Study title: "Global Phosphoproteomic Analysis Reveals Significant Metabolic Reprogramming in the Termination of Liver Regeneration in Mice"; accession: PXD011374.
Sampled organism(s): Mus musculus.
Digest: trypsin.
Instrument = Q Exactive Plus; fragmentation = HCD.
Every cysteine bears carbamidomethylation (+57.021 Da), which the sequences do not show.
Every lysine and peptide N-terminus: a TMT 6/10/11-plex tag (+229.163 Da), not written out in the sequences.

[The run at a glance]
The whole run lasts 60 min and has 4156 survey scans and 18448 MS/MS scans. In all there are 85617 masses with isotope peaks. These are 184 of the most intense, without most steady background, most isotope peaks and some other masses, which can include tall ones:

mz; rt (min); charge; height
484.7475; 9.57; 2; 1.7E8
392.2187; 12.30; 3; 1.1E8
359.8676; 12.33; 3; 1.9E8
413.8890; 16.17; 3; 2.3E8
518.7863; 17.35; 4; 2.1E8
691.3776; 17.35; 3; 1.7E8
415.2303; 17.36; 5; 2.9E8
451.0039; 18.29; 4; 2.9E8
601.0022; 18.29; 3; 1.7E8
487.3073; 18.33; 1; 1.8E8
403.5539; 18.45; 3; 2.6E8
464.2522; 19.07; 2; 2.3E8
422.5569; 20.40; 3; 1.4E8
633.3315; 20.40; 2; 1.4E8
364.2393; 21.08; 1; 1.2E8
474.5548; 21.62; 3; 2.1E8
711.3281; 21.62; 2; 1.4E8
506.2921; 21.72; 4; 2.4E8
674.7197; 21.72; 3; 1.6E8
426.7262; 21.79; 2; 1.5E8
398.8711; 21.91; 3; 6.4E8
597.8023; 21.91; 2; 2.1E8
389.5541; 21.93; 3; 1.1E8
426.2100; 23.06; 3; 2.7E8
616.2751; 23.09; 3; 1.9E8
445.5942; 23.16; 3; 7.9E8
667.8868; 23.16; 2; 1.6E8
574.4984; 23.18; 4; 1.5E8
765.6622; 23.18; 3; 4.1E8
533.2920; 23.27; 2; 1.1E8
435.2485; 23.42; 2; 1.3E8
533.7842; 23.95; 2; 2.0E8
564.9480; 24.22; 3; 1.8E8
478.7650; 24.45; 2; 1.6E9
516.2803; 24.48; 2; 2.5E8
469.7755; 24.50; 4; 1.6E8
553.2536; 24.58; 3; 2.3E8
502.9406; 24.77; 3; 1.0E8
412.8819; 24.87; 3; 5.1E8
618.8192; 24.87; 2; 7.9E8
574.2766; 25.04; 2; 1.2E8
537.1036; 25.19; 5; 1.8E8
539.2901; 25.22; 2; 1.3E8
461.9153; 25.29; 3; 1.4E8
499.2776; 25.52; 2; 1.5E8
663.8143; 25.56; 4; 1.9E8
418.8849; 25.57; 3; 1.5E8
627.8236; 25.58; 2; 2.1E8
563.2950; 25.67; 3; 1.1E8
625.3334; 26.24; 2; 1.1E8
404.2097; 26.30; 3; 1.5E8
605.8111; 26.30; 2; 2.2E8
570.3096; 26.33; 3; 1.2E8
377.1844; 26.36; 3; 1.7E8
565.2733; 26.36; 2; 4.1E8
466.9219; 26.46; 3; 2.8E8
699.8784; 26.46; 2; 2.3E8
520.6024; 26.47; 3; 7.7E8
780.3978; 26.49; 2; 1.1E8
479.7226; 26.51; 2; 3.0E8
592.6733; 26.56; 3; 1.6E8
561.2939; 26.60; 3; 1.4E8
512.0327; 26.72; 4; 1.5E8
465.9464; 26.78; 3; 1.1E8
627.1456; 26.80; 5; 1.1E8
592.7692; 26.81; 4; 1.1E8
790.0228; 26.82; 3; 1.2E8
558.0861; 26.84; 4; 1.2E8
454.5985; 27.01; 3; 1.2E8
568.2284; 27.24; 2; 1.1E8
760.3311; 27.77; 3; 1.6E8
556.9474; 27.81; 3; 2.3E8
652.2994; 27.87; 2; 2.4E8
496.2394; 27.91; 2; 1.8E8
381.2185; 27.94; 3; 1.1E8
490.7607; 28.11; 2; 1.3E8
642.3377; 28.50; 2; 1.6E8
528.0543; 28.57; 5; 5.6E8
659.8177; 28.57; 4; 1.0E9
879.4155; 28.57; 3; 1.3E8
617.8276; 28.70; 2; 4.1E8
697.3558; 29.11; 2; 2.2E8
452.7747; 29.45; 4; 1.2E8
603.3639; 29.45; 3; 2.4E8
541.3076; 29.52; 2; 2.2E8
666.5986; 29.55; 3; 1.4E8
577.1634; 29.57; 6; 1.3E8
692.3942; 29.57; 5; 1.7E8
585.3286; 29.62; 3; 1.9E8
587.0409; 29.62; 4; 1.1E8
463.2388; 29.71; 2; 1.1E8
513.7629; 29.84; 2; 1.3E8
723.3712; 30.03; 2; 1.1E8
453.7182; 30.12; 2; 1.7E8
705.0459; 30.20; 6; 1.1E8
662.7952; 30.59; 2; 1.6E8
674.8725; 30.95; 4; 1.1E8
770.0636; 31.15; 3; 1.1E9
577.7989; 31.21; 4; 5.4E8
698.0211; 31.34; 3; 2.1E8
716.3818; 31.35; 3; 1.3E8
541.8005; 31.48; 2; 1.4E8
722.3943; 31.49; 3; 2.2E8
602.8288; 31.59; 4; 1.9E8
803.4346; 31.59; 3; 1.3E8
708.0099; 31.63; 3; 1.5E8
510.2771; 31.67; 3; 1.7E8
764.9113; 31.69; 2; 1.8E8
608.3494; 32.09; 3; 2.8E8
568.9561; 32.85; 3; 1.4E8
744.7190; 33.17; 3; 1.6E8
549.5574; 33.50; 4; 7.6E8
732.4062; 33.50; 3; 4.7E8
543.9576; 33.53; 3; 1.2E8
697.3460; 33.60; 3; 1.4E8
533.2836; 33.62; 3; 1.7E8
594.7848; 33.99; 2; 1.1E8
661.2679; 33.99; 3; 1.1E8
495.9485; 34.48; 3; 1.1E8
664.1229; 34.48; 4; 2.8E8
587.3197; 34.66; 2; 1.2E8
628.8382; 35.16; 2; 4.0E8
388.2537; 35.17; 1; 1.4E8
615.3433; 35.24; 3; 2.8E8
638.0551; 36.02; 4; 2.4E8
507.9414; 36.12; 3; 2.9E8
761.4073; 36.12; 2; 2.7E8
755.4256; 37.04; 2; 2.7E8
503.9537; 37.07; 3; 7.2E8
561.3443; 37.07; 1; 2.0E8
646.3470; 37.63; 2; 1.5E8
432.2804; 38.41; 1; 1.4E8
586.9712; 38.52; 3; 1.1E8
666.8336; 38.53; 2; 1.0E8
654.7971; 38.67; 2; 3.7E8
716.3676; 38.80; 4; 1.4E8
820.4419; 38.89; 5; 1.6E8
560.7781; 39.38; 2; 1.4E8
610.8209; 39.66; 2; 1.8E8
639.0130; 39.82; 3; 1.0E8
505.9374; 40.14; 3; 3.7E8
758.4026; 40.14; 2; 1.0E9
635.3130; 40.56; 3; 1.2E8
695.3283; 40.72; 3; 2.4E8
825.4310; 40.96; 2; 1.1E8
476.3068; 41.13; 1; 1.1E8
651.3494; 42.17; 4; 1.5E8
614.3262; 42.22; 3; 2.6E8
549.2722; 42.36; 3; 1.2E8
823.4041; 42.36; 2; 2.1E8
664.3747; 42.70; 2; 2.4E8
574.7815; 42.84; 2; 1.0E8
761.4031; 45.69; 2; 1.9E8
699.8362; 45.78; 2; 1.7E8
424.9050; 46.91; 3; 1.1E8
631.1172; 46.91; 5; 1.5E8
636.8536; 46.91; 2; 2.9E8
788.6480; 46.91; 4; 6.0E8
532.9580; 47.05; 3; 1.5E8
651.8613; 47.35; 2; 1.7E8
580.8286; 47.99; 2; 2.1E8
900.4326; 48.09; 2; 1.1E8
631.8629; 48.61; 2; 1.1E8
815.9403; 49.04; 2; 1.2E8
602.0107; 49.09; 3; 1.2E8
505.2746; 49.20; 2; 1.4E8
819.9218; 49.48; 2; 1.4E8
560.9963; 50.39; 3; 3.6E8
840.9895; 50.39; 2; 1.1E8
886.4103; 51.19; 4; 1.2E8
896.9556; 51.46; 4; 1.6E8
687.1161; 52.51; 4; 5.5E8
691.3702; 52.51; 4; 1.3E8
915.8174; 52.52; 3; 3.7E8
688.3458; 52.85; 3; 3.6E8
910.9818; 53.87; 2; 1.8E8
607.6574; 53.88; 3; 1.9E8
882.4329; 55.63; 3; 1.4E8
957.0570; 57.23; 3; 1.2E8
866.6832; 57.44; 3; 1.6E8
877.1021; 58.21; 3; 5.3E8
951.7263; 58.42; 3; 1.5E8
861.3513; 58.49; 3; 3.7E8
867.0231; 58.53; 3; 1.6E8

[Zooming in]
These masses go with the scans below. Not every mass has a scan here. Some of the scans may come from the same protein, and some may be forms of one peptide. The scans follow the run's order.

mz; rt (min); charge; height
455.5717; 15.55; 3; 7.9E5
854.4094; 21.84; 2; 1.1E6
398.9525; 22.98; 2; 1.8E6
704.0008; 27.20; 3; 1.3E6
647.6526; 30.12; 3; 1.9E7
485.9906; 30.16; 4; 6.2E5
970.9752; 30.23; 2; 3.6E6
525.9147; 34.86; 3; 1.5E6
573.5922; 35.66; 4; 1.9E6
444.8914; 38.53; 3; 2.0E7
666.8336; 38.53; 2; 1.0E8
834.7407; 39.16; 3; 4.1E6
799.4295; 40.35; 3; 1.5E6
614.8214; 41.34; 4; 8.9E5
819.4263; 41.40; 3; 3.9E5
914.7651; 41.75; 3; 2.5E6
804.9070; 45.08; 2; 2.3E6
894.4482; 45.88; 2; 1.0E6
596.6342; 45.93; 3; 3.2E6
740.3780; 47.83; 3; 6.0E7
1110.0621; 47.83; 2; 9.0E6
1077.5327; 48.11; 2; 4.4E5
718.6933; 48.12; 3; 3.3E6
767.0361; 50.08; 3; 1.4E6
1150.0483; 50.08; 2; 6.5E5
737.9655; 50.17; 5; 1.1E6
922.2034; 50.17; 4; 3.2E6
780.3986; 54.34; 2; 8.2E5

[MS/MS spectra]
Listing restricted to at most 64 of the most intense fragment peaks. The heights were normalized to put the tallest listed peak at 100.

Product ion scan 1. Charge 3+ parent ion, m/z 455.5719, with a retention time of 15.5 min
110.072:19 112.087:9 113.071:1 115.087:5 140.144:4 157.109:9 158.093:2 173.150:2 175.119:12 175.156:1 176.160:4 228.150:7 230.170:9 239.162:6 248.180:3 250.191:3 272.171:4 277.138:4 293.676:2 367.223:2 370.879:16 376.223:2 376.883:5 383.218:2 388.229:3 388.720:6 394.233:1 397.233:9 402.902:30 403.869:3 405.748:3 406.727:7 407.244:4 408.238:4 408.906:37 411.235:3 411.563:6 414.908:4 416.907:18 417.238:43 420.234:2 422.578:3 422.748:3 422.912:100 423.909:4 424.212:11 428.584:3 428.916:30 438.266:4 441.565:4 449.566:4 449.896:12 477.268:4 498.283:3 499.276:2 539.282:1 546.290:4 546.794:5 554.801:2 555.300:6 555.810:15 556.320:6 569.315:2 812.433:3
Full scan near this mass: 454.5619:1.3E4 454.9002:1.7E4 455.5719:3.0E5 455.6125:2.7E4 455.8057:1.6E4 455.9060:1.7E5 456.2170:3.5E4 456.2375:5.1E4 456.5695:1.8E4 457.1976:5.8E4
Matched peaks: nothing assigned
Top hit: unassigned

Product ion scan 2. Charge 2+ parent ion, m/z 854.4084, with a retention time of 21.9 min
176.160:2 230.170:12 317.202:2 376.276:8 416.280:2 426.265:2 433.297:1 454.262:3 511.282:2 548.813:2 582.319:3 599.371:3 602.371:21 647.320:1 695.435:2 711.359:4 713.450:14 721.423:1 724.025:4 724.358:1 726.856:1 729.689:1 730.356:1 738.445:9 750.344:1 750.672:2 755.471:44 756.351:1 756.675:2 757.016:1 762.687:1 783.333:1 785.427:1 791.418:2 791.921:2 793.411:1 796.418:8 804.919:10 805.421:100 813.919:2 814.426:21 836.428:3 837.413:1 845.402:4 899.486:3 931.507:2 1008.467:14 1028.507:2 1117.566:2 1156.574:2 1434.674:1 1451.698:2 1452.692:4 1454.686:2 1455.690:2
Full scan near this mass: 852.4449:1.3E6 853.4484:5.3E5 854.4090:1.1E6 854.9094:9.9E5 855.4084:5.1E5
Matched peaks:
230.170,cleaved tag
317.202,b1
376.276,y1
426.265,a2
454.262,b2
511.282,b3
582.319,b4
602.371,y3
647.320,y12-H3PO4++
711.359,b5
805.421,precursor-H3PO4++
845.402,precursor-H2O++
899.486,y8-H3PO4
1008.467,b10-H3PO4
1156.574,y11-H3PO4
Top hit: SHGAEGGGGS[Phospho]PEK
Conf.: 99%
Lower-ranked matches: -

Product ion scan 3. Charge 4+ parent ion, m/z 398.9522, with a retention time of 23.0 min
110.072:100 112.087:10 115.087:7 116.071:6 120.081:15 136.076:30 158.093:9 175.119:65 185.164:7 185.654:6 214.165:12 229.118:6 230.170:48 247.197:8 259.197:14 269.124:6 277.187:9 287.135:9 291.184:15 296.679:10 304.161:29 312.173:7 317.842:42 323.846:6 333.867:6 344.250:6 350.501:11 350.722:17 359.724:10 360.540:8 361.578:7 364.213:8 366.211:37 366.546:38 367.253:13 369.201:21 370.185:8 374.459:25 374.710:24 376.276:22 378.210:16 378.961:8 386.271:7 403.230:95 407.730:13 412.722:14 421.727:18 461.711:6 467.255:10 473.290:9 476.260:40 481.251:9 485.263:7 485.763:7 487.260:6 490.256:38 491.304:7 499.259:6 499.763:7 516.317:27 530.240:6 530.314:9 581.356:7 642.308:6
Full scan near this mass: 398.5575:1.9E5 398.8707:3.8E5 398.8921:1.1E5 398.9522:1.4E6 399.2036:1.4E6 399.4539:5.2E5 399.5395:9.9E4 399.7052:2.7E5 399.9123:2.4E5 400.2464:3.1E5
Matched peaks:
110.072,immonium H
112.087,immonium R-NH3
136.076,immonium Y
158.093,y1-NH3
175.119,y1
229.118,int. VE
230.170,cleaved tag
287.135,y2-NH3
296.679,b3-H3PO4++
304.161,y2
374.459,precursor-H3PO4++++
374.710,precursor-H3PO4++++ isotope
378.210,b4-H3PO4++
386.271,b1
403.230,y3
421.727,b5-H3PO4++
461.711,b5-H2O++
490.256,b6-H3PO4++
516.317,y4
530.240,b6-H2O++
Top hit: RHS[Phospho]YSHIVER
Conf.: 90%
Lower-ranked matches: RHSYS[Phospho]HIVER 5%

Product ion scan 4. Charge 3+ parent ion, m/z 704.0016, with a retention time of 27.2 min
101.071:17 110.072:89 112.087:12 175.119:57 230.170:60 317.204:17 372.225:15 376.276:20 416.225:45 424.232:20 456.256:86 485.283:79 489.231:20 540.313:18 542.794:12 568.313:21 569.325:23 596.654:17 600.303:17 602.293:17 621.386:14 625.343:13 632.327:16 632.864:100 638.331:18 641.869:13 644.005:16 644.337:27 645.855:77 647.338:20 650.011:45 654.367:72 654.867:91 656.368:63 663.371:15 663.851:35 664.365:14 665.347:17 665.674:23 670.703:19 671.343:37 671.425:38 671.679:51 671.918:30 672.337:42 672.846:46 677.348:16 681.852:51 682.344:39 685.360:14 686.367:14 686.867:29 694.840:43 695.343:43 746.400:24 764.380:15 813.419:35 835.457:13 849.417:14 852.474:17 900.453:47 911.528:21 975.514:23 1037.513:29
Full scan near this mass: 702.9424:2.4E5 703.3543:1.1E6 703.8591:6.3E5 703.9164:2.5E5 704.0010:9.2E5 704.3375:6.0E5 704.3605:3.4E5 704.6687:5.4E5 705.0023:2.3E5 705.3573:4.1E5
Matched peaks:
101.071,immonium Q
110.072,immonium H
112.087,immonium R-NH3
175.119,y1
230.170,cleaved tag
485.283,y4
569.325,b5-CH4SO
600.303,b10++
625.343,y6-H3PO4
671.343,precursor-H3PO4+++
671.679,precursor-H3PO4+++ isotope
746.400,b6
764.380,b14-H3PO4++
813.419,y8-H3PO4
900.453,y9-H3PO4
975.514,b8
1037.513,y10-H3PO4
Top hit: AGAGM[Oxidation]ITQHSSTAS[Phospho]PVNR
Conf.: 85%
Lower-ranked matches: something unlisted 15%

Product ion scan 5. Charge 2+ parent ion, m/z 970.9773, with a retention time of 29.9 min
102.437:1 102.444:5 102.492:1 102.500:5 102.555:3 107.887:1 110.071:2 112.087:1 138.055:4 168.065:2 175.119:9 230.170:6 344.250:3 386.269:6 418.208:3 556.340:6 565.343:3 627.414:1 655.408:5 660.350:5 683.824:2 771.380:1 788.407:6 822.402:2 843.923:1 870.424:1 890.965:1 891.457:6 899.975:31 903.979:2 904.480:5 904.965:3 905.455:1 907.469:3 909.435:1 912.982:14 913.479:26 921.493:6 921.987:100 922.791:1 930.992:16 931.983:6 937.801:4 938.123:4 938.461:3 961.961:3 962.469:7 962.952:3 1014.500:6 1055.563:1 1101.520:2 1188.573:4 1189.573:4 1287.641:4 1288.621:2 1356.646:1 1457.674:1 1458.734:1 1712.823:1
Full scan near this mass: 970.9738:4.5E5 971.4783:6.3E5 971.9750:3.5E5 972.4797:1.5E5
Matched peaks:
112.087,immonium R-NH3
175.119,y1
230.170,cleaved tag
386.269,b1
418.208,y3-NH3
556.340,b3-H3PO4
655.408,b4-H3PO4
660.350,y5
771.380,y6-NH3
788.407,y6
822.402,b5-H2O
909.435,b6-H2O
921.987,precursor-H3PO4++
961.961,precursor-H2O++
962.469,precursor-NH3++
1014.500,y8
1055.563,b8-H3PO4
1101.520,y9
1188.573,y10
1189.573,y10 isotope
1287.641,y11
1356.646,y12-H3PO4
1457.674,y13-H3PO4
Top hit: RTS[Phospho]VSSPEQPQPYR
Conf.: 95%
Lower-ranked matches: RT[Phospho]SVSSPEQPQPYR 5%

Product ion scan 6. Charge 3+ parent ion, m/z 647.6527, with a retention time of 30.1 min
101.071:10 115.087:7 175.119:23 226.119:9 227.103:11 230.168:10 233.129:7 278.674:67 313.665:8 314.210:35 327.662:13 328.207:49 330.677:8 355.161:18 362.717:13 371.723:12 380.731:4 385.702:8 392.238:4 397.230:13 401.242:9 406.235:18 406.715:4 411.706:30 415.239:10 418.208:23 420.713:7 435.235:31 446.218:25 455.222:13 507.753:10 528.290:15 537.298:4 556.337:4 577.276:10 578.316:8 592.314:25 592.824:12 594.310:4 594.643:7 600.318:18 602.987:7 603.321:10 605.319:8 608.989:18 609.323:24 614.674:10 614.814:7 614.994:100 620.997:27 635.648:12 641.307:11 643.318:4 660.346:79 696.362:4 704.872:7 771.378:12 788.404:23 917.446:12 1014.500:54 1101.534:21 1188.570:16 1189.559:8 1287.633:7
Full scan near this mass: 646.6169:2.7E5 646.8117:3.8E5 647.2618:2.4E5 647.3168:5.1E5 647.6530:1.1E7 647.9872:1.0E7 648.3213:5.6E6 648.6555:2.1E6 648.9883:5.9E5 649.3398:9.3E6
Same neutral mass as scan 5, at another charge and at about the same time. The peaks in common include that scan's y1, y5, y6, y8, y9, y10 and y11.
Matched peaks:
101.071,immonium Q
175.119,y1
226.119,int. QP
227.103,int. PE
278.674,b3-H3PO4++
327.662,b3++
328.207,b4-H3PO4++
330.677,y5++
355.161,int. PEQ
371.723,b5-H3PO4++
411.706,b5-H2O++
415.239,b6-H3PO4++
418.208,y3-NH3
420.713,b5++
435.235,y3
455.222,b6-H2O++
507.753,y8++
528.290,b8-H3PO4++
556.337,b3-H3PO4
577.276,b8++
592.314,b9-H3PO4++
614.994,precursor-H3PO4+++
641.307,b9++
643.318,y5-NH3
660.346,y5
704.872,b11-H3PO4++
771.378,y6-NH3
788.404,y6
917.446,y7
1014.500,y8
1101.534,y9
1188.570,y10
1287.633,y11
Top hit: RTS[Phospho]VSSPEQPQPYR
Conf.: 95%
Lower-ranked matches: RT[Phospho]SVSSPEQPQPYR 5%

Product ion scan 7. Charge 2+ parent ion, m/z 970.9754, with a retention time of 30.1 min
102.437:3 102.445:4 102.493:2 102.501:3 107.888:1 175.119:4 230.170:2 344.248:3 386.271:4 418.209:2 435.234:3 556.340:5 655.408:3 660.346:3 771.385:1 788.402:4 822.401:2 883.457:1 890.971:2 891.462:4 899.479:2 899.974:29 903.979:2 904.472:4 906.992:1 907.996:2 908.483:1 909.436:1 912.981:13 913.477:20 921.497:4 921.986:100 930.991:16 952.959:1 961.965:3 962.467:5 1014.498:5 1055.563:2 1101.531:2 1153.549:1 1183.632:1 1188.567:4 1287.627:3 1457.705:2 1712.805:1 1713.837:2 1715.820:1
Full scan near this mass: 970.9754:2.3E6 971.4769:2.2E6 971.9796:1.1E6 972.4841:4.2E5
The same neutral mass as scan 6, in a different charge state and at about the same time. Recurring here: that scan's y1, y3, y5, y6, y8, y9, y10 and y11.
Matched peaks:
175.119,y1
230.170,cleaved tag
386.271,b1
418.209,y3-NH3
435.234,y3
556.340,b3-H3PO4
655.408,b4-H3PO4
660.346,y5
788.402,y6
822.401,b5-H2O
909.436,b6-H2O
921.986,precursor-H3PO4++
961.965,precursor-H2O++
962.467,precursor-NH3++
1014.498,y8
1055.563,b8-H3PO4
1101.531,y9
1153.549,b8
1183.632,b9-H3PO4
1188.567,y10
1287.627,y11
1457.705,y13-H3PO4
Top hit: RTS[Phospho]VSSPEQPQPYR
Conf.: 70%
Lower-ranked matches: RT[Phospho]SVSSPEQPQPYR 25%

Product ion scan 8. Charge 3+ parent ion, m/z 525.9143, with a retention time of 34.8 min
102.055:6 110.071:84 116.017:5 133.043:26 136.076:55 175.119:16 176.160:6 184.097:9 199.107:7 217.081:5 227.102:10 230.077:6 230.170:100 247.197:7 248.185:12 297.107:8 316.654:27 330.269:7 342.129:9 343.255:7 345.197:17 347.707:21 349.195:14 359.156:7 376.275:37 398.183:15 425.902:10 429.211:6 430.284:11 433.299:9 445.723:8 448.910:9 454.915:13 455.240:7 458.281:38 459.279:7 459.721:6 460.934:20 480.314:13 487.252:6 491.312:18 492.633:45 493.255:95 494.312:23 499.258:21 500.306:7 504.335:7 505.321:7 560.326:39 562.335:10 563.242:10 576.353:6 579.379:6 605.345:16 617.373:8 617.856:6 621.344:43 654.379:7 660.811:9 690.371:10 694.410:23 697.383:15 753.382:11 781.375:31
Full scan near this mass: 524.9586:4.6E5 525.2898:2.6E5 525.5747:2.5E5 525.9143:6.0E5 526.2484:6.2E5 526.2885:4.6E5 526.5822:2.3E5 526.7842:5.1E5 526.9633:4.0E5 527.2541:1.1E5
Matched peaks:
110.071,immonium H
133.043,immonium C(cam)
136.076,immonium Y
230.170,cleaved tag
345.197,b1
349.195,y4-H3PO4++
398.183,y4++
429.211,y5-H3PO4++
430.284,a2
458.281,b2
459.721,b5++
493.255,precursor-H3PO4+++
560.326,y3-H3PO4
621.344,b3
697.383,y4-H3PO4
753.382,a4
781.375,b4
Top hit: DLYCHKS[Phospho]D
Conf.: 70%
Lower-ranked matches: something unlisted 30%

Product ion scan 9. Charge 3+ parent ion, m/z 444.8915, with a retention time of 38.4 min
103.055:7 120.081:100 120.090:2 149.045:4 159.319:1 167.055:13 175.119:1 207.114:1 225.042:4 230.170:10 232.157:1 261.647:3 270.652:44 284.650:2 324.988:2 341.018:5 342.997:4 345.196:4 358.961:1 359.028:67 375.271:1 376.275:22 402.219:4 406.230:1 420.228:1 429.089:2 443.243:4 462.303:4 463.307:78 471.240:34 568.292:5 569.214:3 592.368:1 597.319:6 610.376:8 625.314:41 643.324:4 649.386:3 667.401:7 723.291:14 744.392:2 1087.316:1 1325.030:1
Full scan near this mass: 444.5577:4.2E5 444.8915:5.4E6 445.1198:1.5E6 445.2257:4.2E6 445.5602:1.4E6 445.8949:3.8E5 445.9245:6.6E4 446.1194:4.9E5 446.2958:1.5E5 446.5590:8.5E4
Matched peaks:
120.081,immonium F
230.170,cleaved tag
232.157,y2++
345.196,b1
376.275,y1
402.219,b2
463.307,y2
471.240,b3-H3PO4
568.292,b4-H3PO4
569.214,b3
592.368,y3-H2O
610.376,y3
625.314,b5-H3PO4
649.386,y4-H2O
667.401,y4
723.291,b5
Top hit: DGS[Phospho]PGFSK
Conf.: 99%
Lower-ranked matches: -

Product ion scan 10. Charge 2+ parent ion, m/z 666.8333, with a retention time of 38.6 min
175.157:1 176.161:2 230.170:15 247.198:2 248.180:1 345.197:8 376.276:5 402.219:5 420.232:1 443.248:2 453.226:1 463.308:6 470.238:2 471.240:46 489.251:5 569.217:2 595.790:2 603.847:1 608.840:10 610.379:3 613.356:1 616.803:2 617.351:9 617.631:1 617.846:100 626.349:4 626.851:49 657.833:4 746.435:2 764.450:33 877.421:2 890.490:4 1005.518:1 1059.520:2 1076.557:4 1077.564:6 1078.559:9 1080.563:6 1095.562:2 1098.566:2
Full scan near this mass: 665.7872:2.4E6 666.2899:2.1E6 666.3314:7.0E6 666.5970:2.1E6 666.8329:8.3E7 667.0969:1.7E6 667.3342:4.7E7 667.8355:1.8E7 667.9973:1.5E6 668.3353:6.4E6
Same neutral mass as scan 9, at another charge and at about the same time. The peaks in common include that scan's b1, b2, b3, y1, y2 and y3.
Matched peaks:
230.170,cleaved tag
345.197,b1
376.276,y1
402.219,b2
463.308,y2
471.240,b3-H3PO4
569.217,b3
610.379,y3
617.846,precursor-H3PO4++
657.833,precursor-H2O++
746.435,y5-H2O
764.450,y5
890.490,y7-H3PO4
Top hit: DGS[Phospho]PGFSK
Conf.: 99%
Lower-ranked matches: -

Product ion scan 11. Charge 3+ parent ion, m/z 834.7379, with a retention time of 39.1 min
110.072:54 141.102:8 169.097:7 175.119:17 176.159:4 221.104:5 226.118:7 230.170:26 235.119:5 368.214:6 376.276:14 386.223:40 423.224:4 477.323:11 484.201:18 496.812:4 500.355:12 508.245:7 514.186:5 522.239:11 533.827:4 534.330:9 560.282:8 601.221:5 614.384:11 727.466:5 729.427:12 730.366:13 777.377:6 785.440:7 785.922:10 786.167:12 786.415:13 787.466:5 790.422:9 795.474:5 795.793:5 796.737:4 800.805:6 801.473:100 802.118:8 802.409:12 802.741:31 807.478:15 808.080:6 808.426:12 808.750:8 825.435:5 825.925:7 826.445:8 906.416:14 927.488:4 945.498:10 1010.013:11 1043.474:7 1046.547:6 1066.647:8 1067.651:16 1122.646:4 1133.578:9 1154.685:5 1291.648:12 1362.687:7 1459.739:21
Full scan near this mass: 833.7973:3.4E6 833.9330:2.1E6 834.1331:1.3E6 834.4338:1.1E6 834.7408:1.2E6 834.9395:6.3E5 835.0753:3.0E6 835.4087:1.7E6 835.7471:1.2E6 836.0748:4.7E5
Matched peaks:
110.072,immonium H
175.119,y1
226.118,int. PAG
230.170,cleaved tag
386.223,b2-H3PO4
423.224,int. PPVE
484.201,b2
500.355,y4
522.239,b7++
560.282,int. PPVEH
729.427,y6
730.366,y14++
777.377,b5
826.445,y7-H2O
906.416,b6
927.488,y8-H2O
945.498,y8
1010.013,y19++
1043.474,b7
1046.547,y9
1133.578,y10
1291.648,y12
1362.687,y13
1459.739,y14
Top hit: SS[Phospho]PPVEHPAGTSTTDNDVIIR
Conf.: 90%
Lower-ranked matches: S[Phospho]SPPVEHPAGTSTTDNDVIIR 10%

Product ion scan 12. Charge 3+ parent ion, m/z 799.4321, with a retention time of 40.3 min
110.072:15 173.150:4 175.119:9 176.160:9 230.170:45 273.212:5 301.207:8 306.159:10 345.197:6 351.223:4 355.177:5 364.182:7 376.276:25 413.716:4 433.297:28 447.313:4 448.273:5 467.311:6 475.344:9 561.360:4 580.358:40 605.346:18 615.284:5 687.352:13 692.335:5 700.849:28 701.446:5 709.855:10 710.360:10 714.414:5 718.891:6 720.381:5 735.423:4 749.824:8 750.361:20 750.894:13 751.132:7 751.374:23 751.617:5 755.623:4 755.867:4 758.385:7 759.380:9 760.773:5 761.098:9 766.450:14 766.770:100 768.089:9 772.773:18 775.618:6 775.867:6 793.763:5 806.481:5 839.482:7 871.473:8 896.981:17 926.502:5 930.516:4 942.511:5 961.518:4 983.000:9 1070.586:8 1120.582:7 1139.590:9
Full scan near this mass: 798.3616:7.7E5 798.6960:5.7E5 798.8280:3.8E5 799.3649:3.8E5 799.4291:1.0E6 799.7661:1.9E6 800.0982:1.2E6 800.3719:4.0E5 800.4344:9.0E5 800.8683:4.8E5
Matched peaks:
230.170,cleaved tag
345.197,b1
376.276,y1
447.313,y2
467.311,y4++
580.358,y6++
687.352,b4
714.414,y9-H3PO4++
758.385,b5
766.770,precursor-H3PO4+++
806.481,y11-H3PO4++
871.473,b6
926.502,b13-H3PO4++
942.511,b7
1139.590,b9-H3PO4
Top hit: DVQDAIAQS[Phospho]PEKEAK
Conf.: 90%
Lower-ranked matches: -

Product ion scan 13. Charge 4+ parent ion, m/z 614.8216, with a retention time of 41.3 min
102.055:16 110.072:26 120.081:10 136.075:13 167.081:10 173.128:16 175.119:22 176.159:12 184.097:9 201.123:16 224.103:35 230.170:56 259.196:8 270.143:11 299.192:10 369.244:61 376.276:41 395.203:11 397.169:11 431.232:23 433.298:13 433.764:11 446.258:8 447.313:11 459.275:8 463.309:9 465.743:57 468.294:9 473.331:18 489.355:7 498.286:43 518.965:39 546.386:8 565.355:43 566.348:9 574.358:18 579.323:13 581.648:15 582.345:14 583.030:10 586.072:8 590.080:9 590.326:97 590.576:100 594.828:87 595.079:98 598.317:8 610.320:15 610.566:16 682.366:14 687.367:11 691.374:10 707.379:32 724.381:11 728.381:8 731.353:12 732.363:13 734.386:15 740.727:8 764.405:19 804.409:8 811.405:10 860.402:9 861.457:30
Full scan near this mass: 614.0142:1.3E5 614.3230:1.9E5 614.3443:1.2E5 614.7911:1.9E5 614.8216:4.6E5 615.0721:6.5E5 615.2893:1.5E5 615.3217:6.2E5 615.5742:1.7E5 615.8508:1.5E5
Matched peaks:
102.055,immonium E
120.081,immonium F
175.119,y1
230.170,cleaved tag
369.244,y6++
397.169,b1
433.764,y7++
446.258,b2-H3PO4
468.294,y4
498.286,y8++
518.965,y11+++
590.326,precursor-H3PO4++++
590.576,precursor-H3PO4++++ isotope
610.320,precursor-H2O++++
610.566,precursor-NH3++++
682.366,b9-H3PO4++
687.367,y16+++
731.353,b9++
804.409,b6-H3PO4
811.405,b11-H3PO4++
860.402,b11++
Top hit: S[Phospho]FAATDSKDEELRVPPR
Conf.: 98%
Lower-ranked matches: -

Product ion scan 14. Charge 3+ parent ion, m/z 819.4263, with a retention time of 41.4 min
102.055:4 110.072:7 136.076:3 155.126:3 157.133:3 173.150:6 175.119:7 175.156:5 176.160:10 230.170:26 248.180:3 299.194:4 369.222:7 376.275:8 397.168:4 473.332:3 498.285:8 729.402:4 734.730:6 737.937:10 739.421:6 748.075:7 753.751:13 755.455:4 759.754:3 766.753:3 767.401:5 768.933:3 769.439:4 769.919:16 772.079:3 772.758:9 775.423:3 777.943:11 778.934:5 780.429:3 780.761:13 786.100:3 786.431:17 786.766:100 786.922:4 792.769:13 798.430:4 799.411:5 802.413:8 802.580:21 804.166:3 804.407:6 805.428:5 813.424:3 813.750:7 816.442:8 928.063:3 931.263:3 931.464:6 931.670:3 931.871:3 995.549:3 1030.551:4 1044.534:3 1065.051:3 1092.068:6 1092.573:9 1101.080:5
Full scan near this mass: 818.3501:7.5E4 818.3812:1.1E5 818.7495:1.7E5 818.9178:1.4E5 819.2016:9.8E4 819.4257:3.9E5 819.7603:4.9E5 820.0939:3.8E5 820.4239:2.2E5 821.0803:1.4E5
The same neutral mass as scan 13, in a different charge state and at about the same time. Shared peaks include scan 13's b1, y1 and y8++.
Matched peaks:
102.055,immonium E
175.119,y1
230.170,cleaved tag
369.222,y3
397.168,b1
498.285,y8++
768.933,y11-H2O++
769.439,y11-H2O++ isotope
777.943,y11++
786.766,precursor-H3PO4+++
804.407,b6-H3PO4
813.424,precursor-H2O+++
813.750,precursor-NH3+++
1030.551,y16++
1092.573,y9-H2O
Top hit: S[Phospho]FAATDSKDEELRVPPR
Conf.: 90%
Lower-ranked matches: -

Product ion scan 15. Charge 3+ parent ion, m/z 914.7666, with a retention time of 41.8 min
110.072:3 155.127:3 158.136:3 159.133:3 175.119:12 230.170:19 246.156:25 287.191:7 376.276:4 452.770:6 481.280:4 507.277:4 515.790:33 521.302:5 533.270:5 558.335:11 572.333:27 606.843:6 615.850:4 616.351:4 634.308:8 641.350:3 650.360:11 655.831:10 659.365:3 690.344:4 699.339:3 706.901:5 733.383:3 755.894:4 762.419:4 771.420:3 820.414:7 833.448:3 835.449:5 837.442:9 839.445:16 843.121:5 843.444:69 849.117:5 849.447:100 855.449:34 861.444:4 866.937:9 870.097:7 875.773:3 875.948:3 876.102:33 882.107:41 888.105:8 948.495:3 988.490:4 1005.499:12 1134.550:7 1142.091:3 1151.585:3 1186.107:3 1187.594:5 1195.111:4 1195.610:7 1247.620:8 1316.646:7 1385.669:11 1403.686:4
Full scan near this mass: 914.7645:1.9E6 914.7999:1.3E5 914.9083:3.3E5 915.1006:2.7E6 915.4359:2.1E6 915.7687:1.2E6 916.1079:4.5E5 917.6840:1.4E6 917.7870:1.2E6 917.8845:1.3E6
Matched peaks:
110.072,immonium H
175.119,y1
230.170,cleaved tag
246.156,y2
287.191,b1
452.770,b6++
481.280,b7++
515.790,b8-H3PO4++
521.302,b3
533.270,y5
572.333,b9-H3PO4++
615.850,b10-H3PO4++
616.351,b10-H3PO4++ isotope
655.831,b10-H2O++
733.383,y7
755.894,b12-H3PO4++
820.414,y8
882.107,precursor-H3PO4+++
1005.499,y10
1247.620,y12
1316.646,y13-H3PO4
1403.686,y14-H3PO4
Top hit: GPHINRGS[Phospho]LSS[Phospho]LEQGSVTGTEAR
Conf.: 75%
Lower-ranked matches: GPHINRGS[Phospho]LS[Phospho]SLEQGSVTGTEAR 20%

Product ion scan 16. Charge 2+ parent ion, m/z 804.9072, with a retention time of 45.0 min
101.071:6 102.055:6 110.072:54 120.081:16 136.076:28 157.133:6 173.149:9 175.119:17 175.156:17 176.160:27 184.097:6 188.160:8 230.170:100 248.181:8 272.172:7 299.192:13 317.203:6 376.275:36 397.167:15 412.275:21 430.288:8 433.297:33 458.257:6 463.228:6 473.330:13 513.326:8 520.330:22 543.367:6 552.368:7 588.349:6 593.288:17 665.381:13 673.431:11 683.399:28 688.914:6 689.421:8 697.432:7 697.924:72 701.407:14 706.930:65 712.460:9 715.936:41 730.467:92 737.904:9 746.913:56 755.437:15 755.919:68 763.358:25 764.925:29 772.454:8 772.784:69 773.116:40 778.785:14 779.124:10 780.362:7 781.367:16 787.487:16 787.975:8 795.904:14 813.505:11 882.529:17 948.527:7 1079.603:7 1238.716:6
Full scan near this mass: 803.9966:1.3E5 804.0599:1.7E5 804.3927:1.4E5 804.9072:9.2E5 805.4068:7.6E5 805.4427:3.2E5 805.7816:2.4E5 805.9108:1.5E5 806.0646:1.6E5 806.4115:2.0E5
Matched peaks:
230.170,cleaved tag
376.275,y1
397.167,b1
412.275,b2-H3PO4
433.297,y2
513.326,b3-H3PO4
520.330,y3
593.288,b3-H2O
712.460,y5-H2O
730.467,y5
755.919,precursor-H3PO4++
781.367,b5-H3PO4
795.904,precursor-H2O++
813.505,y6-H3PO4
Top hit: S[Phospho]ITST[Phospho]PLSGK
Conf.: 55%
Lower-ranked matches: SITS[Phospho]T[Phospho]PLSGK 15%; SIT[Phospho]ST[Phospho]PLSGK 15%; S[Phospho]ITS[Phospho]TPLSGK 10%

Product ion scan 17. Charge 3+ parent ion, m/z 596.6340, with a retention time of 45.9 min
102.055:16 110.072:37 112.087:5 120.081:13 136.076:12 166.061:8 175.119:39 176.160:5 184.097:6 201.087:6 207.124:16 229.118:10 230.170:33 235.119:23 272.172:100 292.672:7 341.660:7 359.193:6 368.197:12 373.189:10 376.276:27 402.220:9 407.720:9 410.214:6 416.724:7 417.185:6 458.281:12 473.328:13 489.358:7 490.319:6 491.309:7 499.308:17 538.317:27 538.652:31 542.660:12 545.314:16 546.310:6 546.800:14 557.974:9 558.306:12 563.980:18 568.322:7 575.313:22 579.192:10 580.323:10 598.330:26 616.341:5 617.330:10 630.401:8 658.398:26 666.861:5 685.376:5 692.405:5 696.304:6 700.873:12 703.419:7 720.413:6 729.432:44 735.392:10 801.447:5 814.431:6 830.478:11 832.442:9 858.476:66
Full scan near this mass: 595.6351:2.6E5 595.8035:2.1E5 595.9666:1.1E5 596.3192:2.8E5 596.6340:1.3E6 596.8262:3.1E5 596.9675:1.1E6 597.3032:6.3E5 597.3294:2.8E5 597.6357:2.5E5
Matched peaks:
102.055,immonium E
110.072,immonium H
112.087,immonium R-NH3
175.119,y1
201.087,int. AE
207.124,int. PH-CO
230.170,cleaved tag
235.119,int. PH
272.172,y2
368.197,y7-H3PO4++
416.724,y8-H3PO4++
417.185,y7++
458.281,b2
545.314,b3
546.800,b8++
563.980,precursor-H3PO4+++
575.313,b9++
598.330,y6-H3PO4
630.401,a4
658.398,b4
696.304,y6
729.432,b5
735.392,y7-H3PO4
830.478,a6
832.442,y8-H3PO4
858.476,b6
Top hit: LDSLAEPHGLSS[Phospho]PR
Conf.: 90%
Lower-ranked matches: LDSLAEPHGLS[Phospho]SPR 10%

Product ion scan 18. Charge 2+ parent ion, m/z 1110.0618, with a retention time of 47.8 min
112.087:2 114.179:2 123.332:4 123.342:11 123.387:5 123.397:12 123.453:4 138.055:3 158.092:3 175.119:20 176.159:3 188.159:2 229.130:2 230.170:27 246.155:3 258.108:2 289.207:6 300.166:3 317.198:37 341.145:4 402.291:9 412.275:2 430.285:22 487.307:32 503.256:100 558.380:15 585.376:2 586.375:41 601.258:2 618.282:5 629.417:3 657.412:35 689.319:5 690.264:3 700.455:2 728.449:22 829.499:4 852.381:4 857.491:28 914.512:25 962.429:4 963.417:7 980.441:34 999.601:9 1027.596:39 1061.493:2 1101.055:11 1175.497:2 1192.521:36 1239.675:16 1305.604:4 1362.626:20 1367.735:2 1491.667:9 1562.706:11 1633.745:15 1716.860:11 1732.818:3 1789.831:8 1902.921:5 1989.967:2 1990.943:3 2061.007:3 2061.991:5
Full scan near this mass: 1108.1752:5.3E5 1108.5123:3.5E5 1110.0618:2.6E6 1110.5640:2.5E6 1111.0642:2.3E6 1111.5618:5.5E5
Matched peaks:
112.087,immonium R-NH3
158.092,y1-NH3
175.119,y1
229.130,y2-NH3
230.170,cleaved tag
246.155,y2
258.108,int. AEG
289.207,a1
300.166,y3-NH3
317.198,b1
341.145,int. PDQ
402.291,a2
412.275,b2-H2O
430.285,b2
487.307,b3
503.256,y5
558.380,a4
586.375,b4
601.258,y6-NH3
618.282,y6
629.417,a5
657.412,b5
689.319,y7
700.455,a6
728.449,b6
829.499,a7
852.381,y8
857.491,b7
914.512,b8
962.429,y9-H2O
963.417,y9-NH3
980.441,y9
999.601,a9
1027.596,b9
1101.055,precursor-H2O++
1175.497,y11-NH3
1192.521,y11
1239.675,b11
1305.604,y12
1362.626,y13
1367.735,b12
1491.667,y14
1562.706,y15
1633.745,y16
1716.860,b15
1732.818,y17
1789.831,y18
1902.921,b17
Top hit: SLGVAAEGLPDQYADGEAAR
Conf.: 99%
Lower-ranked matches: -

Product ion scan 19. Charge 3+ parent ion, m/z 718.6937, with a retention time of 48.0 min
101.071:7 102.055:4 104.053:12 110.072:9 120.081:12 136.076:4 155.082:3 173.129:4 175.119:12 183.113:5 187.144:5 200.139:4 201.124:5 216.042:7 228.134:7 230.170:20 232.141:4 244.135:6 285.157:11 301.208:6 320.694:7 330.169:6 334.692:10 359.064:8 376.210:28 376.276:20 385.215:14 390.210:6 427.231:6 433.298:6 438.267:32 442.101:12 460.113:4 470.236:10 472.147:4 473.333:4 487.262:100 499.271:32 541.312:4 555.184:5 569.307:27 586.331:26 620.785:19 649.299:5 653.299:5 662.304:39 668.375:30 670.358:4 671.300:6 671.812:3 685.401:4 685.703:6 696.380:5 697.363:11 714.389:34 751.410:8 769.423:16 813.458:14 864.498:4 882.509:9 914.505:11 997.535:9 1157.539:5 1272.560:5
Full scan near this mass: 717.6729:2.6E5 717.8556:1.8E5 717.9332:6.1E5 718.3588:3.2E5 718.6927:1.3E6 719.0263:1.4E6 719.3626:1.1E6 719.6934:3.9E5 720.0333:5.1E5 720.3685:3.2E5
Matched peaks:
101.071,immonium Q
104.053,immonium M
110.072,immonium H
136.076,immonium Y
155.082,int. PG
173.129,int. VT-CO
175.119,y1
183.113,int. VT-H2O
200.139,int. VQ-CO
201.124,int. VT
216.042,immonium Y(ph)
228.134,int. VQ
230.170,cleaved tag
232.141,y2
244.135,y5++
285.157,b3++
301.208,b1
330.169,int. TLD
334.692,b4++
359.064,int. DY[Phospho]
376.210,b5-H2O++
385.215,b5++
390.210,y4
438.267,b2
442.101,int. DY[Phospho]T-H2O
460.113,int. DY[Phospho]T
470.236,y5-NH3
472.147,int. LDY[Phospho]
487.262,y5
499.271,b7++
541.312,a3
569.307,b3
586.331,y6
620.785,b8++
662.304,b9-H2O++
668.375,b4
696.380,y7-H2O
697.363,y7-NH3
714.389,y7
751.410,b5-H2O
769.423,b5
813.458,y8
864.498,b6-H2O
882.509,b6
914.505,y9
997.535,b7
1157.539,y10
1272.560,y11
Top hit: AHMVTLDY[Phospho]TVQVPGTGR
Conf.: 99%
Lower-ranked matches: -

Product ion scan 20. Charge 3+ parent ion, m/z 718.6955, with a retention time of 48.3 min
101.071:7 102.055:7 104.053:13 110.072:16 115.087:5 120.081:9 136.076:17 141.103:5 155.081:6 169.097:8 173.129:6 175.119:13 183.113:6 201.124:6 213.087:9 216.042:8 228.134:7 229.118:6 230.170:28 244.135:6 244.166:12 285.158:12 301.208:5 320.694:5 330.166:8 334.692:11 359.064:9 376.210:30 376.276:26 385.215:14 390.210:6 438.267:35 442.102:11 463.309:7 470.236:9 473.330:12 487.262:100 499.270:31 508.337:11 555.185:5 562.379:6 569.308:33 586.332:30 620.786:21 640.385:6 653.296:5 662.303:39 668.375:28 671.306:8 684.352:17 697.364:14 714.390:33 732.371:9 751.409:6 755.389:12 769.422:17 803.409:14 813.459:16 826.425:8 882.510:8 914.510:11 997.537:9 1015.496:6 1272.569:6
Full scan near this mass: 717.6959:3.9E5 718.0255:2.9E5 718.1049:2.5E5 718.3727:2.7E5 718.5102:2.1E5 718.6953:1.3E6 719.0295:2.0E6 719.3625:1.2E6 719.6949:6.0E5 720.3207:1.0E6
Same precursor as scan 19 and at about the same time. Shared peaks include scan 19's y4, y5, y5++, y6, y7, y8, y9 and y11.
Matched peaks:
101.071,immonium Q
104.053,immonium M
110.072,immonium H
136.076,immonium Y
155.081,int. PG
173.129,int. VT-CO
175.119,y1
183.113,int. VT-H2O
201.124,int. VT
216.042,immonium Y(ph)
228.134,int. VQ
229.118,int. LD
230.170,cleaved tag
244.135,y5++
285.158,b3++
301.208,b1
330.166,int. TLD
334.692,b4++
359.064,int. DY[Phospho]
376.210,b5-H2O++
385.215,b5++
390.210,y4
438.267,b2
470.236,y5-NH3
487.262,y5
499.270,b7++
569.308,b3
586.332,y6
620.786,b8++
640.385,a4
662.303,b9-H2O++
668.375,b4
671.306,b9++
697.364,y7-NH3
714.390,y7
751.409,b5-H2O
769.422,b5
813.459,y8
882.510,b6
914.510,y9
997.537,b7
1272.569,y11
Top hit: AHMVTLDY[Phospho]TVQVPGTGR
Conf.: 98%
Lower-ranked matches: -

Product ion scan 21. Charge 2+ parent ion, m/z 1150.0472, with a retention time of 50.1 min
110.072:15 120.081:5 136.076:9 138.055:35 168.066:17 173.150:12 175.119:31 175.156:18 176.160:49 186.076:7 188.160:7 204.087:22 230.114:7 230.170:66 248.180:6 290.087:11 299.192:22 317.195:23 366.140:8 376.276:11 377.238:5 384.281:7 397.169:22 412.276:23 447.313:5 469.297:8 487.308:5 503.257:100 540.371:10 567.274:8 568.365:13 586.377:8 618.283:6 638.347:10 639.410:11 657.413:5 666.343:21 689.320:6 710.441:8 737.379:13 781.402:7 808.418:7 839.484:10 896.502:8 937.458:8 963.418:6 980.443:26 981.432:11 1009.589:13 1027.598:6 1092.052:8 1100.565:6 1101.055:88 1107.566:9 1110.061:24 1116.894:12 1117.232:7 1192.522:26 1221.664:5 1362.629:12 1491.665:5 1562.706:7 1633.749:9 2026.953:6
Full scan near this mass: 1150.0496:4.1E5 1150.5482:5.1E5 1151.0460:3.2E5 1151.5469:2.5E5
Against scan 18, this peptide measures about 79.97 Da heavier. Shared peaks include scan 18's y6, y7, y9, y11, y13, y14, y15 and y16. Shifted by that mass: scan 18's b1 to 397.169, b3 to 567.274, b4 to 666.343, b5 to 737.379, b6 to 808.418.
Matched peaks:
136.076,immonium Y
175.119,y1
230.170,cleaved tag
317.195,y3
397.169,b1
412.276,b2-H3PO4
469.297,b3-H3PO4
503.257,y5
567.274,b3
568.365,b4-H3PO4
618.283,y6
638.347,a4
666.343,b4
689.320,y7
710.441,b6-H3PO4
737.379,b5
808.418,b6
839.484,b7-H3PO4
896.502,b8-H3PO4
937.458,b7
963.418,y9-NH3
980.443,y9
1009.589,b9-H3PO4
1101.055,precursor-H3PO4++
1107.566,b9
1192.522,y11
1221.664,b11-H3PO4
1362.629,y13
1491.665,y14
1562.706,y15
1633.749,y16
Top hit: S[Phospho]LGVAAEGLPDQYADGEAAR
Conf.: 99%
Lower-ranked matches: -

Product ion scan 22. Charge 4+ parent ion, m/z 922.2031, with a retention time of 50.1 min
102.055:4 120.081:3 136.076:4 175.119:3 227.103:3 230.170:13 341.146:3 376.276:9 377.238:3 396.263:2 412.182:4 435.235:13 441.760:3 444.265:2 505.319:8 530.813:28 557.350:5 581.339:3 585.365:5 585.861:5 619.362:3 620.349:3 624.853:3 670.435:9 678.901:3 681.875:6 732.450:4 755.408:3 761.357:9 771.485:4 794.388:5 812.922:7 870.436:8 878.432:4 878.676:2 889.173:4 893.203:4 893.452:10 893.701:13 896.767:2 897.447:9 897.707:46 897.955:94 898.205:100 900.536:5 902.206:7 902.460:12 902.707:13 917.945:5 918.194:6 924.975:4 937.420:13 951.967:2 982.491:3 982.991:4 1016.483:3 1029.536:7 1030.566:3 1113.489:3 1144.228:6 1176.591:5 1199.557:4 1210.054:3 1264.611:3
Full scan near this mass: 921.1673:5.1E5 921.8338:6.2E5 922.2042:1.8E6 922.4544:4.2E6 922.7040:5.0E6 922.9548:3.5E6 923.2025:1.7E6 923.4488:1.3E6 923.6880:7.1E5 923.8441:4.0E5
Matched peaks:
102.055,immonium E
120.081,immonium F
136.076,immonium Y
230.170,cleaved tag
376.276,y1
377.238,b1
396.263,b3++
505.319,y2
530.813,b6++
581.339,b7++
585.365,y8-H3PO4++
585.861,y8-H3PO4++ isotope
619.362,y3
624.853,b8++
681.875,b9++
732.450,y4
755.408,b10++
812.922,b11++
870.436,b12++
896.767,b19+++
897.707,precursor-H3PO4++++
897.955,precursor-H3PO4++++ isotope
898.205,precursor-H3PO4++++ 2nd isotope
900.536,y6-H3PO4
917.945,precursor-NH3++++
918.194,precursor-NH3++++ isotope
924.975,y13-H3PO4++
951.967,b13++
982.491,y14-H3PO4++
982.991,y14-H3PO4++ isotope
1016.483,b14++
1210.054,b17++
1264.611,y19-H3PO4++
Top hit: FKGPGDTSNFDDYEEEEIRVS[Phospho]INEK
Conf.: 99%
Lower-ranked matches: -

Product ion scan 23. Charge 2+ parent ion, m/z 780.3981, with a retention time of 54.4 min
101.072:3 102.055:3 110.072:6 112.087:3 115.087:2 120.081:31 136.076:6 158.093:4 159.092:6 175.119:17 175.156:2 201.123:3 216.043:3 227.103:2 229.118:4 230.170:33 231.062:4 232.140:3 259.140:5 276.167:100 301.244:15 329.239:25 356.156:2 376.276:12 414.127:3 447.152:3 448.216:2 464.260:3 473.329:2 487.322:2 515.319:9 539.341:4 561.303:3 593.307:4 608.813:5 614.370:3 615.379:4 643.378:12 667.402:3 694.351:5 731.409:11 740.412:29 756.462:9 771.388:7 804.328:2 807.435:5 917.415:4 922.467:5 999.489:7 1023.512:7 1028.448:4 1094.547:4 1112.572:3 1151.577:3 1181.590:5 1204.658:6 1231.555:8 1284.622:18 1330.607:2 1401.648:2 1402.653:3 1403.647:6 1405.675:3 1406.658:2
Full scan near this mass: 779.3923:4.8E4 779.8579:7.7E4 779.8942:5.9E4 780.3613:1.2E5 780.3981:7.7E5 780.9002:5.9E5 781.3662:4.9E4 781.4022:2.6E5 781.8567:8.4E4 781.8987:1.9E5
Matched peaks:
101.072,immonium Q
112.087,immonium R-NH3
136.076,immonium Y
158.093,y1-NH3
159.092,immonium W
175.119,y1
216.043,immonium Y(ph)
230.170,cleaved tag
259.140,y2-NH3
276.167,y2
301.244,a1
329.239,b1
448.216,y4
487.322,a2
515.319,b2
561.303,y5
615.379,a3
643.378,b3
731.409,precursor-H3PO4++
756.462,b4
771.388,precursor-H2O++
804.328,y6
917.415,y7
999.489,b5
1028.448,y8-NH3
1112.572,b6
1151.577,b7-H2O
1231.555,y9
1284.622,b8
Top hit: VWQLY[Phospho]IGDTR
Conf.: 99%
Lower-ranked matches: -

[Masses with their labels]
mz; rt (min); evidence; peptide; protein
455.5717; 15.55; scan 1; unknown; -
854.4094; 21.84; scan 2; SHGAEGGGGS[Phospho]PEK; Mindy1
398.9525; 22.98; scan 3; RHS[Phospho]YSHIVER (site uncertain); Arhgef5
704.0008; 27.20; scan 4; AGAGM[Oxidation]ITQHSSTAS[Phospho]PVNR; Sltm
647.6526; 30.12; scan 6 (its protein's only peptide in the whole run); RTS[Phospho]VSSPEQPQPYR (site uncertain); Dennd1a (rests on one peptide)
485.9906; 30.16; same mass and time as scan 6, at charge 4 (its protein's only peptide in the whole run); RTS[Phospho]VSSPEQPQPYR (site uncertain); Dennd1a (rests on one peptide)
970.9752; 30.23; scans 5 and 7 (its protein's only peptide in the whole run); RTS[Phospho]VSSPEQPQPYR (site uncertain); Dennd1a (rests on one peptide)
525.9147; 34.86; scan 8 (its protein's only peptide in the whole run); DLYCHKS[Phospho]D (uncertain); Creb1, if the peptide is right (rests on one peptide)
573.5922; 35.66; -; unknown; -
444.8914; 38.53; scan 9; DGS[Phospho]PGFSK; Gnmt
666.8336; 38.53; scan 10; DGS[Phospho]PGFSK; Gnmt
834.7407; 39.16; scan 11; SS[Phospho]PPVEHPAGTSTTDNDVIIR (site uncertain); Rai14
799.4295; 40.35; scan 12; DVQDAIAQS[Phospho]PEKEAK; Sltm
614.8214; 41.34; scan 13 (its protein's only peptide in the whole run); S[Phospho]FAATDSKDEELRVPPR; Slc66a2 (rests on one peptide)
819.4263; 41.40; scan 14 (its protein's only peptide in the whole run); S[Phospho]FAATDSKDEELRVPPR; Slc66a2 (rests on one peptide)
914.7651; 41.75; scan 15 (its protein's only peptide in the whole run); GPHINRGS[Phospho]LSS[Phospho]LEQGSVTGTEAR (site uncertain); Abcg5 (rests on one peptide)
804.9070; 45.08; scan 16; S[Phospho]ITST[Phospho]PLSGK (site uncertain); Rai14
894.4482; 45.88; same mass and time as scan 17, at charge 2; LDSLAEPHGLSS[Phospho]PR (site uncertain); Arhgef5
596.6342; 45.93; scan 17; LDSLAEPHGLSS[Phospho]PR (site uncertain); Arhgef5
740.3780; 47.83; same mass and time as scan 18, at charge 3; SLGVAAEGLPDQYADGEAAR; Gnmt
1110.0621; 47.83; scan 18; SLGVAAEGLPDQYADGEAAR; Gnmt
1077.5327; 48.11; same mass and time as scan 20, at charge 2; AHMVTLDY[Phospho]TVQVPGTGR; Gnmt
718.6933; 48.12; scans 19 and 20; AHMVTLDY[Phospho]TVQVPGTGR; Gnmt
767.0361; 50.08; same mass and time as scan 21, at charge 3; S[Phospho]LGVAAEGLPDQYADGEAAR; Gnmt
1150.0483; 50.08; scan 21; S[Phospho]LGVAAEGLPDQYADGEAAR; Gnmt
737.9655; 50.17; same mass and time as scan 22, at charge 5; FKGPGDTSNFDDYEEEEIRVS[Phospho]INEK; Prkaca
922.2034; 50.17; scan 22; FKGPGDTSNFDDYEEEEIRVS[Phospho]INEK; Prkaca
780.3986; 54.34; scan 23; VWQLY[Phospho]IGDTR; Gnmt

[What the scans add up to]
- Scans 3 and 17: 2 peptides of Rho guanine nucleotide exchange factor 5 (Arhgef5, E9Q7D5). These scans cover residues 718-727 and 1099-1112 of its 1581 residues.
- Scans 4 and 12: 2 peptides of SAFB-like transcription modulator (Sltm, Q8CH25). These scans cover residues 281-295 and 986-1003 of its 1031 residues.
- Scans 9, 10, 18, 19, 20, 21 and 23: 4 peptides of Glycine N-methyltransferase (Gnmt, Q9QXF8). These scans cover residues 10-39 and 214-238 of its 293 residues.
- Scans 11 and 16: 2 peptides of Ankycorbin (Rai14, Q9EP71). These scans cover residues 293-302 and 413-433 of its 979 residues.